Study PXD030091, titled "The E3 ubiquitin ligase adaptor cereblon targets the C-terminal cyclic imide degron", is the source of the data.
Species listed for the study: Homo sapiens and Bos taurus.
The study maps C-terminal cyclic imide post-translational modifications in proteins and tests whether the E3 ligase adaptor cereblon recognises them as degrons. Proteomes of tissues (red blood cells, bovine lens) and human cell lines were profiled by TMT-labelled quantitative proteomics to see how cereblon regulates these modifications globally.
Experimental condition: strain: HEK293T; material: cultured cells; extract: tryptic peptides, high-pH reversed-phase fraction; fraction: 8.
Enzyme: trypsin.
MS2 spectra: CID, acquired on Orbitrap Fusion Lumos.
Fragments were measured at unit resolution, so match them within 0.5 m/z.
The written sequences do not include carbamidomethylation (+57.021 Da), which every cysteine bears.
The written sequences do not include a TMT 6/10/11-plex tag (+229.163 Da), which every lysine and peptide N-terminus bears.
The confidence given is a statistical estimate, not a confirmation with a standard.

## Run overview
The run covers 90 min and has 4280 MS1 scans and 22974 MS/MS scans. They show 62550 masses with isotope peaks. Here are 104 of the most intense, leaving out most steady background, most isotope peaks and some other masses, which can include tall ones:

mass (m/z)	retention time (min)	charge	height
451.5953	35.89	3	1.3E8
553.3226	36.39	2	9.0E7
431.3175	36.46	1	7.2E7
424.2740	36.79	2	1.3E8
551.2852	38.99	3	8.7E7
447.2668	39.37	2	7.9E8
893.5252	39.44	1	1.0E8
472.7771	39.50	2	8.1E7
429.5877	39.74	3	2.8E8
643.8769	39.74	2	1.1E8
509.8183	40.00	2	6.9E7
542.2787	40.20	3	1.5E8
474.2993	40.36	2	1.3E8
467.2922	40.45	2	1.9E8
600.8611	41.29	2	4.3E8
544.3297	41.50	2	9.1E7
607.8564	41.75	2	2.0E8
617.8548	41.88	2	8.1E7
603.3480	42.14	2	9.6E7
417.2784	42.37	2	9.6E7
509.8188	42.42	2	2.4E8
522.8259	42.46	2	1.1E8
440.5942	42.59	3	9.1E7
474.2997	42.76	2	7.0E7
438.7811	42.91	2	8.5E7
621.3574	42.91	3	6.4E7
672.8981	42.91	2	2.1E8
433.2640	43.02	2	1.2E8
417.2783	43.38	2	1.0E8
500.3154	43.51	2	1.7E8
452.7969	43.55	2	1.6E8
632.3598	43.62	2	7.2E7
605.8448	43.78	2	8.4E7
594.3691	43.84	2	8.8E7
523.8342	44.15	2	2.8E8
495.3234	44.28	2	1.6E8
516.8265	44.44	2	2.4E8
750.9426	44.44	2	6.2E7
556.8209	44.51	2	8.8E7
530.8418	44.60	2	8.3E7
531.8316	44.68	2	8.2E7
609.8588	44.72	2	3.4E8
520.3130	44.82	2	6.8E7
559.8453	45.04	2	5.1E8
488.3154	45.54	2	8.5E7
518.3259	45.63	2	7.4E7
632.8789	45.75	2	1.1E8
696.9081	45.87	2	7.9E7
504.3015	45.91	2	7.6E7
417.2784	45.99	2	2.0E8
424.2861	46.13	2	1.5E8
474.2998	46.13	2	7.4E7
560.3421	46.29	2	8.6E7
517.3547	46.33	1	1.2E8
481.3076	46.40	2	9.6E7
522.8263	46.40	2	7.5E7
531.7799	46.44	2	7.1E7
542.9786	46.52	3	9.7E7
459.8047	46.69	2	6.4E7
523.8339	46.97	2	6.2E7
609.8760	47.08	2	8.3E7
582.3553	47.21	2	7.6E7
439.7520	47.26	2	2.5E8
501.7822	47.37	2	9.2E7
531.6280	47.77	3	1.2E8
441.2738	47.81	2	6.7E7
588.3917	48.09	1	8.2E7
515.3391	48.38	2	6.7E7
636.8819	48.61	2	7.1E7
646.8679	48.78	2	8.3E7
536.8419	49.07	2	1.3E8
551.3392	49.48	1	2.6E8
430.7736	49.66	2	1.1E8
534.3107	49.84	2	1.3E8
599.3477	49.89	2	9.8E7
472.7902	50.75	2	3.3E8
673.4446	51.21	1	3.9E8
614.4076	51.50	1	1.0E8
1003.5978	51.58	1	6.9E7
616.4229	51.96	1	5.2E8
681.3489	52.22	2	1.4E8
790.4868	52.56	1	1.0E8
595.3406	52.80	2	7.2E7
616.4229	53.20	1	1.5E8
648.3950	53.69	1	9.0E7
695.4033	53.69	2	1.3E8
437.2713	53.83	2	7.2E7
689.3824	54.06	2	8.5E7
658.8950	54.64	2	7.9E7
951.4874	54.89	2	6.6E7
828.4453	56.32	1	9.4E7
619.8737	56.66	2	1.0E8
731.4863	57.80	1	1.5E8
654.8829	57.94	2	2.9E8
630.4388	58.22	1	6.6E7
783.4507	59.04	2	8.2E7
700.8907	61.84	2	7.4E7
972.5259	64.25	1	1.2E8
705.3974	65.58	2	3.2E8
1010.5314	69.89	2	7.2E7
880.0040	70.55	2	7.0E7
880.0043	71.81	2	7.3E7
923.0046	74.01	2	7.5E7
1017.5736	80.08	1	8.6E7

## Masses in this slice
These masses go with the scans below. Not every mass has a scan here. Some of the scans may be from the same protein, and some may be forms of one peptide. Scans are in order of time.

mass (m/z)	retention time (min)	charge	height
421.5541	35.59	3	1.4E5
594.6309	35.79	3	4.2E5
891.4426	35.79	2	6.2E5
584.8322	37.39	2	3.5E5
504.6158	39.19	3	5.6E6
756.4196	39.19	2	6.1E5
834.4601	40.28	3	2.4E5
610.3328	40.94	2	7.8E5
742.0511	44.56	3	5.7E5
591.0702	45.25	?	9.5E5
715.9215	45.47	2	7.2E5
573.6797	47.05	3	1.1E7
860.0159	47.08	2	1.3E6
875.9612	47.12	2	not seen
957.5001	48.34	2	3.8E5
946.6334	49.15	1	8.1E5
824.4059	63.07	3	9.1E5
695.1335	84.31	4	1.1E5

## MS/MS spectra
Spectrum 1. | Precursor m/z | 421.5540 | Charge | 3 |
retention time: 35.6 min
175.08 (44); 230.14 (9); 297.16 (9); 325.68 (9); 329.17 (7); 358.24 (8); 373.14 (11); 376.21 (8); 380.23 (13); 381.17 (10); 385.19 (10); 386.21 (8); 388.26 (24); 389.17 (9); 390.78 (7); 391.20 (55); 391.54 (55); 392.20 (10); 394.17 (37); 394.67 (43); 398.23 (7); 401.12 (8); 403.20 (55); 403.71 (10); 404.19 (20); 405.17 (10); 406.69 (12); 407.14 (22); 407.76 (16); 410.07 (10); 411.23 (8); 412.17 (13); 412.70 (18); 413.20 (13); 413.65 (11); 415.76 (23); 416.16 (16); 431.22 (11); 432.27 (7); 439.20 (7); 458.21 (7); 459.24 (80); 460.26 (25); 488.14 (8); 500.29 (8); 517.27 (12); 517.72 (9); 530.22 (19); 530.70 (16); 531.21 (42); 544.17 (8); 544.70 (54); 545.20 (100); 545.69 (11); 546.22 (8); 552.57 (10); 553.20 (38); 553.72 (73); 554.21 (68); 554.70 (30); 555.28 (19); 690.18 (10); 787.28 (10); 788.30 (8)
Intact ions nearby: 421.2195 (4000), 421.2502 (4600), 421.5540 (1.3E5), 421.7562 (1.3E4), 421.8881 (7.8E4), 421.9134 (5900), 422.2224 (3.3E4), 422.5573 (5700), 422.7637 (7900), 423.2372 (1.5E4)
Candidates: none found

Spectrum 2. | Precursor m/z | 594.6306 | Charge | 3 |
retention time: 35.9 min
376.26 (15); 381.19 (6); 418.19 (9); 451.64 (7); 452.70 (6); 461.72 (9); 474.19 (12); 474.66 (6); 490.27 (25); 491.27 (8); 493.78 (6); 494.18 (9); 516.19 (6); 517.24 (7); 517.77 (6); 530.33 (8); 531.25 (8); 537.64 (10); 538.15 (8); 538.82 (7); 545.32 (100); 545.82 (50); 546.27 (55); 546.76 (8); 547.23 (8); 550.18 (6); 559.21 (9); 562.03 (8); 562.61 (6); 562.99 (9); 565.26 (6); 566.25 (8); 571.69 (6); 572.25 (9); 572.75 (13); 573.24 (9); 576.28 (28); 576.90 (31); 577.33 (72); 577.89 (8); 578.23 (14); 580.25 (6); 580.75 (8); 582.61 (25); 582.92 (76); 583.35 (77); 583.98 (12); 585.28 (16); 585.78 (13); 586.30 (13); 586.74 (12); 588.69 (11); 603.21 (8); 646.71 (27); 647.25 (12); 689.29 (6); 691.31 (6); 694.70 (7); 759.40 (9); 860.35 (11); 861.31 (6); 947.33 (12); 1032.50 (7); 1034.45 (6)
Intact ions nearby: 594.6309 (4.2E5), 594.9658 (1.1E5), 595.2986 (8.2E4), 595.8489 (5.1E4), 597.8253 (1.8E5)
Candidates:
  GNSSNGNSGSNSNK: near certain
Protein: THO complex subunit 2 (THOC2, Q8NI27)
Peak labels: 577.33 (y3) | 646.71 (b12(2+)) | 490.27 (y2) | 376.26 (y1) | 474.19 (b8(2+)) | 947.33 (b8) | 588.69 (prec-H2O(3+)) | 860.35 (b7) | 461.72 (y7(2+)) | 418.19 (y6(2+)) | 491.27 (y2 iso1) | 603.21 (b11(2+)) | 689.29 (b5) | 861.31 (b7 iso1)

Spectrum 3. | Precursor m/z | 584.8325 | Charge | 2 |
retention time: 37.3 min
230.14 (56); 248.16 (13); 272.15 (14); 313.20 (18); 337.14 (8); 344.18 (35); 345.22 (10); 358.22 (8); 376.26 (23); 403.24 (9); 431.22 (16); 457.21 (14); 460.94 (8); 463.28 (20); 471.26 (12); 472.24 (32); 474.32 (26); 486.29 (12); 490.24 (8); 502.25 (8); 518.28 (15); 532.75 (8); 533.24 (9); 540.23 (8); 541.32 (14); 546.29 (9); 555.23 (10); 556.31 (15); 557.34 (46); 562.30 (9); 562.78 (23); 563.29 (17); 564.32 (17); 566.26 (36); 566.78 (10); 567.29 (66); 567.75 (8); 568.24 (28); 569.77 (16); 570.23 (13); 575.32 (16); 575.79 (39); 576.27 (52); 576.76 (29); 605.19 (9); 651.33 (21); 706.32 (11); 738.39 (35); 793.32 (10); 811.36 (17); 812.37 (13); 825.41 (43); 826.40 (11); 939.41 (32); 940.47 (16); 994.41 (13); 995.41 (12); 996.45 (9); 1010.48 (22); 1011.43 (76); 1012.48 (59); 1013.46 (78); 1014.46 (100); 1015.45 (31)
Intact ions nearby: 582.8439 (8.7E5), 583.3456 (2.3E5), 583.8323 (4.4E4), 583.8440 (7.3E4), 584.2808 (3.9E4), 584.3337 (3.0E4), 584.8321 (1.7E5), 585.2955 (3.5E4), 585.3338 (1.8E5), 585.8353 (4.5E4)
Candidates:
  NSSSTSK: near certain
Protein: AF4/FMR2 family member 4 (AFF4, Q9UHB7)
Peak labels: 576.27 (prec-H2O(2+)) | 825.41 (y6) | 344.18 (b1) | 738.39 (y5) | 376.26 (y1) | 651.33 (y4) | 463.28 (y2) | 564.32 (y3) | 431.22 (b2) | 518.28 (b3) | 826.40 (y6 iso1) | 706.32 (b5) | 793.32 (b6) | 605.19 (b4) | 546.29 (y3-H2O) | 403.24 (a2) | 490.24 (a3) | 358.22 (y1-H2O)

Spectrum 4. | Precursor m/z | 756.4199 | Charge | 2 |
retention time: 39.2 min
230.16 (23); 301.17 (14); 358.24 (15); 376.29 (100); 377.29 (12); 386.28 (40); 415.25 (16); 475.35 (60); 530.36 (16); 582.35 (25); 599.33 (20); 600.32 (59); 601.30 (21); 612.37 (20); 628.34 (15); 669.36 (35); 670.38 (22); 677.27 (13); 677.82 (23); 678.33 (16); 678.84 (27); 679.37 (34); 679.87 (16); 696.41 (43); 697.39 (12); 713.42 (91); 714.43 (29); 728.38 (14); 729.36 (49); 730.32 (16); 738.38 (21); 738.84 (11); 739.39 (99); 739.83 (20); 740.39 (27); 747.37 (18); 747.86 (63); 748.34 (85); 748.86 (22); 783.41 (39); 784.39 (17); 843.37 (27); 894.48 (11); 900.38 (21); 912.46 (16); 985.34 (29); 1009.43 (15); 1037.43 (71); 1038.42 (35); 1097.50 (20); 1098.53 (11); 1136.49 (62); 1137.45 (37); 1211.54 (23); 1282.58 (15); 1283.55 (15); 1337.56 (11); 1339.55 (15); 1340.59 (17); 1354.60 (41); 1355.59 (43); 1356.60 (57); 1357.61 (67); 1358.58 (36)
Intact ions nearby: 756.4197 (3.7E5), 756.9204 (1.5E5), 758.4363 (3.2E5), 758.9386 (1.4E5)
Candidates:
  ANGQENGHVK: near certain
Protein: MARCKS-related protein (MARCKSL1, P49006) (or a close relative)
Peak labels: 376.29 (y1) | 748.34 (prec-NH3(2+)) | 1037.43 (b8) | 747.86 (prec-H2O(2+)) | 1136.49 (b9) | 475.35 (y2) | 600.32 (b4) | 729.36 (b5) | 783.41 (y5) | 1137.45 (b9 iso1) | 669.36 (y4) | 1038.42 (b8 iso1) | 843.37 (b6) | 582.35 (b4-H2O) | 1211.54 (y9) | 601.30 (b4 iso1) | 900.38 (b7) | 612.37 (y3) | 1097.50 (y8) | 784.39 (y5 iso1) | 730.32 (b5 iso1) | 912.46 (y6) | 415.25 (b2) | 358.24 (y1-H2O) | 1009.43 (a8) | 301.17 (b1) | 377.29 (y1 iso1) | 1098.53 (y8 iso1) | 894.48 (y6-H2O)

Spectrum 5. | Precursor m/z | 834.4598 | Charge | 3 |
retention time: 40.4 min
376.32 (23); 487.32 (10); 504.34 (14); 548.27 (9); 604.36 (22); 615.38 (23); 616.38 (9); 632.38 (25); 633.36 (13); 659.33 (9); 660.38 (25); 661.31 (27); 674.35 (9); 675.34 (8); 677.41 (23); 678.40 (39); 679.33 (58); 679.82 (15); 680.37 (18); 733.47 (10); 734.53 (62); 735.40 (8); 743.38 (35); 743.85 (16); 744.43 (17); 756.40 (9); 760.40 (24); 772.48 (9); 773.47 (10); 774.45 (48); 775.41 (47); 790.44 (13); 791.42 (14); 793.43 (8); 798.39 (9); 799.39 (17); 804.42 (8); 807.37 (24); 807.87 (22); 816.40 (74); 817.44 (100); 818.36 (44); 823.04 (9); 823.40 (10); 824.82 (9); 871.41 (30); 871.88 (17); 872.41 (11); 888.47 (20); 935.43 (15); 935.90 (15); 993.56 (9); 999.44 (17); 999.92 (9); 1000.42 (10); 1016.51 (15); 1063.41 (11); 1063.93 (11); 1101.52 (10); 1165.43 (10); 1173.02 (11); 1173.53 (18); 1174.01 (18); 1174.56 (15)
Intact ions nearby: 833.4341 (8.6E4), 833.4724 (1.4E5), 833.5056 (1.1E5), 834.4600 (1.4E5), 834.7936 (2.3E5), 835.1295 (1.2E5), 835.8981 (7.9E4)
Candidates:
  EKEQQQQQQQQQQK: near certain
Protein: ATP-binding cassette sub-family F member 1 (ABCF1, Q8NE71)
Peak labels: 817.44 (a3) | 734.53 (b8-H2O(2+)) | 679.33 (b7(2+)) | 743.38 (b8(2+)) | 871.41 (b10(2+)) | 632.38 (y3) | 760.40 (y4) | 807.37 (b9(2+)) | 615.38 (b6(2+) or y3-NH3) | 376.32 (y1) | 888.47 (y5) | 999.44 (b12(2+) or y6-NH3) | 935.43 (b11(2+)) | 1016.51 (y6) | 504.34 (y2) | 633.36 (y3 iso1) | 487.32 (b4(2+) or y2-NH3) | 1101.52 (b5)

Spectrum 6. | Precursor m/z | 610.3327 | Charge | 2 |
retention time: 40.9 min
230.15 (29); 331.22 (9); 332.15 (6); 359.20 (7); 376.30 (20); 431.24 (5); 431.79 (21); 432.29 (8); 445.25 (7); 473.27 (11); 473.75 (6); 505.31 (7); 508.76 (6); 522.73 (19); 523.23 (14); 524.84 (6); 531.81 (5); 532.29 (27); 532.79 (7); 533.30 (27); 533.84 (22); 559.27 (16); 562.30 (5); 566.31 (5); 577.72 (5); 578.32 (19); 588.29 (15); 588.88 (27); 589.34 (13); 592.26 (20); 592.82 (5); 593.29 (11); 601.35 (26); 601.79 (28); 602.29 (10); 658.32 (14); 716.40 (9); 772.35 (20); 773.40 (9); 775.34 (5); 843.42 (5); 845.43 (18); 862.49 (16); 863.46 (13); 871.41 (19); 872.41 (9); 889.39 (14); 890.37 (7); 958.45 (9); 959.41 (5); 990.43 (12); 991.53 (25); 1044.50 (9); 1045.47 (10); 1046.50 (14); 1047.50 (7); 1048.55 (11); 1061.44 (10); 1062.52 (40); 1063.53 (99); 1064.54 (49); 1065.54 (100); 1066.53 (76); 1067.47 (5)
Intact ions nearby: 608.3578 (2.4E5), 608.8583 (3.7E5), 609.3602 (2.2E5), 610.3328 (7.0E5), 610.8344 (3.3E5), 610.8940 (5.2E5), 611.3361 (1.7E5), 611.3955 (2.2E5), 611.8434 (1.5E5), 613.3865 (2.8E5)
Candidates:
  TNNVNVSSR: very likely
Protein: Ribonuclease H2 subunit B (RNASEH2B, Q5TBB1)
Peak labels: 601.35 (prec-H2O(2+)) | 772.35 (b5) | 871.41 (b6) | 559.27 (b3) | 658.32 (b4) | 889.39 (y8) | 1045.47 (b8) | 958.45 (b7) | 331.22 (b1) | 872.41 (b6 iso1) | 773.40 (b5 iso1) | 445.25 (b2) | 890.37 (y8 iso1) | 431.24 (y4-NH3) | 562.30 (y5) | 843.42 (a6) | 775.34 (y7) | 959.41 (b7 iso1)

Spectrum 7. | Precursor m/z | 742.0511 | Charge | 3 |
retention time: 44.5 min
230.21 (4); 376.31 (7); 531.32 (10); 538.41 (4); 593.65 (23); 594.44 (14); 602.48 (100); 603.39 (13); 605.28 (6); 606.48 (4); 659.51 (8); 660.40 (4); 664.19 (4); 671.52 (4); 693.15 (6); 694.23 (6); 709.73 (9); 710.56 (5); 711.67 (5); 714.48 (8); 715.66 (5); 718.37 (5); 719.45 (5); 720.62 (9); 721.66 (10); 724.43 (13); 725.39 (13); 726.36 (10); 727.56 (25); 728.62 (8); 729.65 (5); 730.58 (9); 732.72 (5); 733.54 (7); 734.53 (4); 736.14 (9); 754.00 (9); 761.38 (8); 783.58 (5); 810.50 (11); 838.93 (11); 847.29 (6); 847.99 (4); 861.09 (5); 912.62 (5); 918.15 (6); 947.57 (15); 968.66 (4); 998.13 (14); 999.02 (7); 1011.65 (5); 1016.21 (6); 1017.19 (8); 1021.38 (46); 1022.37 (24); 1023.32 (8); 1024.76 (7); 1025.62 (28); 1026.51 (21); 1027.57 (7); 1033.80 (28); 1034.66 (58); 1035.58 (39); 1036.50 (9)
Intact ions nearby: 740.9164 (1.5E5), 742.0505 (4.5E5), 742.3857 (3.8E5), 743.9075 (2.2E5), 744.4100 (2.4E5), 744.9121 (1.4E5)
Candidates:
  TAEQSCDQKLTNTNR: near certain
Protein: E3 ubiquitin-protein ligase UHRF1 (UHRF1, Q96T88)
Peak labels: 602.48 (y8(2+)) | 1021.38 (b7) | 1025.62 (b14(2+)) | 1022.37 (b7 iso1) | 947.57 (y14(2+)) | 810.50 (b10(2+)) | 531.32 (b3) | 754.00 (b9(2+)) | 736.14 (prec-H2O(3+)) | 659.51 (b4) | 918.15 (b12(2+)) | 605.28 (y5) | 718.37 (y6) | 861.09 (b11(2+)) | 783.58 (y11(2+)) | 538.41 (y7(2+)) | 660.40 (b4 iso1) | 968.66 (b13(2+))

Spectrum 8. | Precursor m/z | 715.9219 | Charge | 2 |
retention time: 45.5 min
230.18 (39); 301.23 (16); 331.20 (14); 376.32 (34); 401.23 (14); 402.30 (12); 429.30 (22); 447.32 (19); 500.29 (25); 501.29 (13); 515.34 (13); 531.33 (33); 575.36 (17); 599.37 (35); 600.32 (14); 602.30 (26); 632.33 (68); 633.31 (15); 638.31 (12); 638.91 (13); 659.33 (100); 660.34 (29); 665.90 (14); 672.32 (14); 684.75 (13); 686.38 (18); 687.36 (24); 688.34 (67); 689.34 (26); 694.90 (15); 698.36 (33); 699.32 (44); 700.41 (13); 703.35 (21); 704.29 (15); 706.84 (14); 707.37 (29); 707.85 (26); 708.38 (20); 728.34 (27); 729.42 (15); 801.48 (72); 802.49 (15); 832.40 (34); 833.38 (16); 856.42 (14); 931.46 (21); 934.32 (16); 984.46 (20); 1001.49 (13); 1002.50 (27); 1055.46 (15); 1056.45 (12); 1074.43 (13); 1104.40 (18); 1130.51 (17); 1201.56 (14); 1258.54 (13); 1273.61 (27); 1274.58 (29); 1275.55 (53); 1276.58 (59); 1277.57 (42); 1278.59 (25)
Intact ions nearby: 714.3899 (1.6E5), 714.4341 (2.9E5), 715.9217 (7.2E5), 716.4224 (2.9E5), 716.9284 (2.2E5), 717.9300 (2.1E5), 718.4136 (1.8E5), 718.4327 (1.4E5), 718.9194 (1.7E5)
Candidates:
  AQAVEQQAK: near certain
Protein: Nucleosome-remodeling factor subunit BPTF (BPTF, Q12830)
Peak labels: 599.37 (b4) | 832.40 (y5) | 376.32 (y1) | 1002.50 (y7) | 728.34 (b5) | 500.29 (b3) | 429.30 (b2 or y2-H2O) | 931.46 (y6) | 703.35 (y4) | 984.46 (b7) | 447.32 (y2) | 686.38 (y4-NH3) | 1130.51 (y8) | 575.36 (y3) | 833.38 (y5 iso1) | 301.23 (b1) | 1055.46 (b8) | 729.42 (b5 iso1) | 706.84 (prec-H2O(2+)) | 401.23 (a2) | 856.42 (b6) | 600.32 (b4 iso1) | 1056.45 (b8 iso1)

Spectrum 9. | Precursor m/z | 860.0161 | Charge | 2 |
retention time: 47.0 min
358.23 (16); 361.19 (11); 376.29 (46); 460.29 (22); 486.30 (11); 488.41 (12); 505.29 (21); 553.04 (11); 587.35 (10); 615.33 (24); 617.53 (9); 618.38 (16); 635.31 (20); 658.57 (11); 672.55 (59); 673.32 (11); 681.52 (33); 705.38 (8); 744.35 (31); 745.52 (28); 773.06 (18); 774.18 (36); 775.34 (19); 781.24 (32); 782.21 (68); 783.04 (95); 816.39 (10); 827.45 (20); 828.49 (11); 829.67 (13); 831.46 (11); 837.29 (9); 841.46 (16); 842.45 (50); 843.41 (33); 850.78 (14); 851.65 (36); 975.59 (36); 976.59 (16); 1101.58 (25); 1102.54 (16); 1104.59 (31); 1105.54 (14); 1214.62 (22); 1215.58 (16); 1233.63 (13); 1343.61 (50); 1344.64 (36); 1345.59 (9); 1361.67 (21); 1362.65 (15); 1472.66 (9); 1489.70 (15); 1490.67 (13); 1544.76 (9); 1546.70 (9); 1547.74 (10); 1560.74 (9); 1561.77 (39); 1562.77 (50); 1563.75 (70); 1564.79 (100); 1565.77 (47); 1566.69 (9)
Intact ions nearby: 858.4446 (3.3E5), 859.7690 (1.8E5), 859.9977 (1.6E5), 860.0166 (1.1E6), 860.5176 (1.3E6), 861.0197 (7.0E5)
Candidates:
  QQEEKIEK: near certain
Protein: Tubulin-specific chaperone A (TBCA, O75347)
Peak labels: 672.55 (b7(2+) or y7-H2O(2+)) | 1343.61 (b7) | 376.29 (y1) | 1344.64 (b7 iso1) | 975.59 (y4) | 681.52 (y7(2+)) | 1104.59 (y5) | 744.35 (b4) | 1101.58 (b5) | 615.33 (b3) | 1214.62 (b6) | 505.29 (y2) | 1361.67 (y7) | 358.23 (b1 or y1-H2O) | 976.59 (y4 iso1) | 1102.54 (b5 iso1) | 618.38 (y3) | 1215.58 (b6 iso1) | 1362.65 (y7 iso1) | 850.78 (prec-H2O(2+)) | 1105.54 (y5 iso1) | 1233.63 (y6) | 488.41 (y4(2+)) | 486.30 (b2) | 553.04 (y5(2+)) | 587.35 (a3) | 617.53 (y6(2+))

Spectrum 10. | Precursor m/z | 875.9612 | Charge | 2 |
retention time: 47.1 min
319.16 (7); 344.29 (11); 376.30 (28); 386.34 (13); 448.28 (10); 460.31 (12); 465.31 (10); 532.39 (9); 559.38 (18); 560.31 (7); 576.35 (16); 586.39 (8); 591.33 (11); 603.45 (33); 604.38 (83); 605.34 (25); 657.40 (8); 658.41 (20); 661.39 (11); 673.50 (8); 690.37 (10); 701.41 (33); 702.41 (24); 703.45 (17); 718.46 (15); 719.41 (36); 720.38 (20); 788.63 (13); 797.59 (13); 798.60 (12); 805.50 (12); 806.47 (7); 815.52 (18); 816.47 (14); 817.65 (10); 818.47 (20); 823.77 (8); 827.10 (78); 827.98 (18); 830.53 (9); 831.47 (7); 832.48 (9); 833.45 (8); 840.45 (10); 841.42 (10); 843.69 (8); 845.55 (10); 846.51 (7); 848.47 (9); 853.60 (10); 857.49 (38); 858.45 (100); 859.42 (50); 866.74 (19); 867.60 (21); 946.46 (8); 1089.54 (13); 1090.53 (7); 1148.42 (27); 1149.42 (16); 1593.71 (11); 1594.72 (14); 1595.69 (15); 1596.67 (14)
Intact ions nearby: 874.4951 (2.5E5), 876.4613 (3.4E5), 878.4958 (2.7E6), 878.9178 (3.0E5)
Candidates:
  NSCVQQSDNLK: near certain
Protein: PHD finger protein 3 (PHF3, Q92576)
Peak labels: 701.41 (y4-NH3) | 603.45 (y3) | 376.30 (y1) | 1148.42 (b8) | 818.47 (b5) | 1149.42 (b8 iso1) | 718.46 (y4) | 805.50 (y5) | 591.33 (b3) | 344.29 (b1) | 690.37 (b4) | 946.46 (b6) | 586.39 (y3-NH3) | 673.50 (b4-NH3) | 806.47 (y5 iso1)

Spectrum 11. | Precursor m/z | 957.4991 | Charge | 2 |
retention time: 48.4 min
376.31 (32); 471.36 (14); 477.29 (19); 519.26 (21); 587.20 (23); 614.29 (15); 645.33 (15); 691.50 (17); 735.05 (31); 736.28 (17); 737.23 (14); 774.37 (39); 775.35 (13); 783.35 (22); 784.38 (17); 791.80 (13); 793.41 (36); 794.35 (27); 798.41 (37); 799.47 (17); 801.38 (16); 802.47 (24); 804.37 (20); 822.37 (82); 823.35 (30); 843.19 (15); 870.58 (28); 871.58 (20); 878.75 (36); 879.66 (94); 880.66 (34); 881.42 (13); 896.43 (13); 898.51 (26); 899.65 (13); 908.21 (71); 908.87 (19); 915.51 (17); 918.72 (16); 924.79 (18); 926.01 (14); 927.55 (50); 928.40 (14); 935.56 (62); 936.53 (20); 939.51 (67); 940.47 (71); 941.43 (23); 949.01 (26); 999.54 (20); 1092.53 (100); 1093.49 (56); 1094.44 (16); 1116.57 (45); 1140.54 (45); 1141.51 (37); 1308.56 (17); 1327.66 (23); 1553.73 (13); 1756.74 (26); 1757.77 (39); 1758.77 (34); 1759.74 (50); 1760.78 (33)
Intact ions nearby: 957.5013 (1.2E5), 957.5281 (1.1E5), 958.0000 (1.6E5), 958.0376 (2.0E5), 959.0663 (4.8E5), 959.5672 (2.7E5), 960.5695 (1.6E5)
Candidates:
  STSTSEPTTGCSLK: very likely
Protein: Zinc finger protein 280C (ZNF280C, Q8ND82)
Peak labels: 1092.53 (y8) | 822.37 (b6) | 1093.49 (y8 iso1) | 793.41 (y5) | 376.31 (y1) | 823.35 (b6 iso1) | 804.37 (b6-H2O) | 477.29 (a3) | 1308.56 (y10) | 471.36 (y2-H2O)

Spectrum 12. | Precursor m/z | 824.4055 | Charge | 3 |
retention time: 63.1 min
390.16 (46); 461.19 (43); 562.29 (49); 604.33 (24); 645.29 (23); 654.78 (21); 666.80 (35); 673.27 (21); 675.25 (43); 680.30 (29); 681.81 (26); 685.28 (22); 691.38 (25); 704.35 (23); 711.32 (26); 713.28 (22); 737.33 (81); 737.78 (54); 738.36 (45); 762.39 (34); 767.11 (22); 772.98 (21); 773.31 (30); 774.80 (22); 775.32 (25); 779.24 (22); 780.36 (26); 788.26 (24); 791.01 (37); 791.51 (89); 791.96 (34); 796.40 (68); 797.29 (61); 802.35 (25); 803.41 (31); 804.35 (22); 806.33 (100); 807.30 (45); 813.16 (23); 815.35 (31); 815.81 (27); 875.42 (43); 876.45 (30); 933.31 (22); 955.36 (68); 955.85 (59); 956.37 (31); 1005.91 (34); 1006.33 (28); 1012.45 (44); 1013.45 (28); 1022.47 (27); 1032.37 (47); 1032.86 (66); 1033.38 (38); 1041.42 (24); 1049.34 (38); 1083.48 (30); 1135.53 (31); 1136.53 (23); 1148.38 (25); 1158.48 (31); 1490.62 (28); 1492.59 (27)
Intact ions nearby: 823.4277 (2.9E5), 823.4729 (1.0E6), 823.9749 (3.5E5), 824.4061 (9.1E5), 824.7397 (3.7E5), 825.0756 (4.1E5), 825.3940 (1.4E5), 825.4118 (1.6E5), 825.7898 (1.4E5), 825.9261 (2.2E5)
Candidates:
  AGDTVSYVICQDGSNLTASQR: very likely
Protein: DNA polymerase alpha catalytic subunit (POLA1, P09884)
Peak labels: 955.36 (b16(2+)) | 562.29 (y5) | 390.16 (y3) | 461.19 (y4) | 675.25 (y6) | 1005.91 (b17(2+)) | 1135.53 (b9) | 1022.47 (b8) | 775.32 (y14(2+)) | 1041.42 (b18(2+)) | 1136.53 (b9 iso1) | 645.29 (a5) | 933.31 (y9) | 673.27 (b5)

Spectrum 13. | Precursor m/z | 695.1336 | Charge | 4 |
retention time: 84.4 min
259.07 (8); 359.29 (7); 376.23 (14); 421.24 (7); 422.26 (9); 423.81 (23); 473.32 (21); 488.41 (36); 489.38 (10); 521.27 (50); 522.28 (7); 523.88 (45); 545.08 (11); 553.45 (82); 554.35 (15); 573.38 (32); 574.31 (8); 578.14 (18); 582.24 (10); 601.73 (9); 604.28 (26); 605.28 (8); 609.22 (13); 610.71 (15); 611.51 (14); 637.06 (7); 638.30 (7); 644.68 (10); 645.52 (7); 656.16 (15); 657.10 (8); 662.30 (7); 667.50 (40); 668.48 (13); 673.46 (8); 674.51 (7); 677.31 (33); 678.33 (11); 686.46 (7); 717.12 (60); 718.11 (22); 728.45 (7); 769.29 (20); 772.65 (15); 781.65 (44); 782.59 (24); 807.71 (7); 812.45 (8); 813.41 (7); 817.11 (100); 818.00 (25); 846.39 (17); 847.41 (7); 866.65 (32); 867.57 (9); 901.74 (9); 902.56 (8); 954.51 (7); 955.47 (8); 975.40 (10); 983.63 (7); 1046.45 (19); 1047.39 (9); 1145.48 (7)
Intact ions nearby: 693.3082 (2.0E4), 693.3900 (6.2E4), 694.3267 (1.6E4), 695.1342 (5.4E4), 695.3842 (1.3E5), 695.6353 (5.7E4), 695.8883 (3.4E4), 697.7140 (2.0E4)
Candidates:
  SDTALEEAVAEVLDHRPIEPK: near certain
Protein: Exopolyphosphatase PRUNE1 (PRUNE1, Q86TP1)
Peak labels: 817.11 (y12(2+)) | 553.45 (y7(2+)) | 717.12 (y10(2+)) | 521.27 (y11(3+)) | 523.88 (b8(2+)) | 781.65 (y11(2+)) | 667.50 (y9(2+)) | 488.41 (b7(2+)) | 866.65 (y13(2+)) | 573.38 (b9(2+)) | 604.28 (b4) | 423.81 (b6(2+)) | 473.32 (y2) | 769.29 (b19(3+)) | 1046.45 (b8) | 578.14 (y13(3+)) | 846.39 (b6) | 656.16 (b16(3+)) | 610.71 (y8(2+)) | 376.23 (y1) | 609.22 (b10(2+)) | 545.08 (y12(3+)) | 644.68 (y15(3+)) | 975.40 (b7) | 1047.39 (b8 iso1) | 812.45 (y5) | 673.46 (b11(2+)) | 605.28 (b4 iso1) | 983.63 (b16(2+)) | 847.41 (b6 iso1) | 1145.48 (b9)

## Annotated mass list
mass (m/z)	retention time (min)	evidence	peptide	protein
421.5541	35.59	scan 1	not assigned	-
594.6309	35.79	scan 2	GNSSNGNSGSNSNK	THOC2
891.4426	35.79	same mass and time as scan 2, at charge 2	GNSSNGNSGSNSNK	THOC2
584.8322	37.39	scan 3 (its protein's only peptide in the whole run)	NSSSTSK	AFF4 (rests on one peptide)
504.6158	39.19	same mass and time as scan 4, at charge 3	ANGQENGHVK	MARCKSL1 (or a close relative)
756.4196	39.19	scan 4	ANGQENGHVK	MARCKSL1 (or a close relative)
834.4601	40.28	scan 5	EKEQQQQQQQQQQK	ABCF1
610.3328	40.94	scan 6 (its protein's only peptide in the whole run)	TNNVNVSSR	RNASEH2B (rests on one peptide)
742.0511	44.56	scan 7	TAEQSCDQKLTNTNR	UHRF1
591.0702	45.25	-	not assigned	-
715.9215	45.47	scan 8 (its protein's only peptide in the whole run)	AQAVEQQAK	BPTF (rests on one peptide)
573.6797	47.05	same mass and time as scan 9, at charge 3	QQEEKIEK	TBCA
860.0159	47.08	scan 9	QQEEKIEK	TBCA
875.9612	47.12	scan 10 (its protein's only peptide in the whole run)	NSCVQQSDNLK	PHF3 (rests on one peptide)
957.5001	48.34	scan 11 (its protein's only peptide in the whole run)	STSTSEPTTGCSLK	ZNF280C (rests on one peptide)
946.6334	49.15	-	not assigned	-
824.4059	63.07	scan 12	AGDTVSYVICQDGSNLTASQR	POLA1
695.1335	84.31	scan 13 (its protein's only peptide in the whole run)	SDTALEEAVAEVLDHRPIEPK	PRUNE1 (rests on one peptide)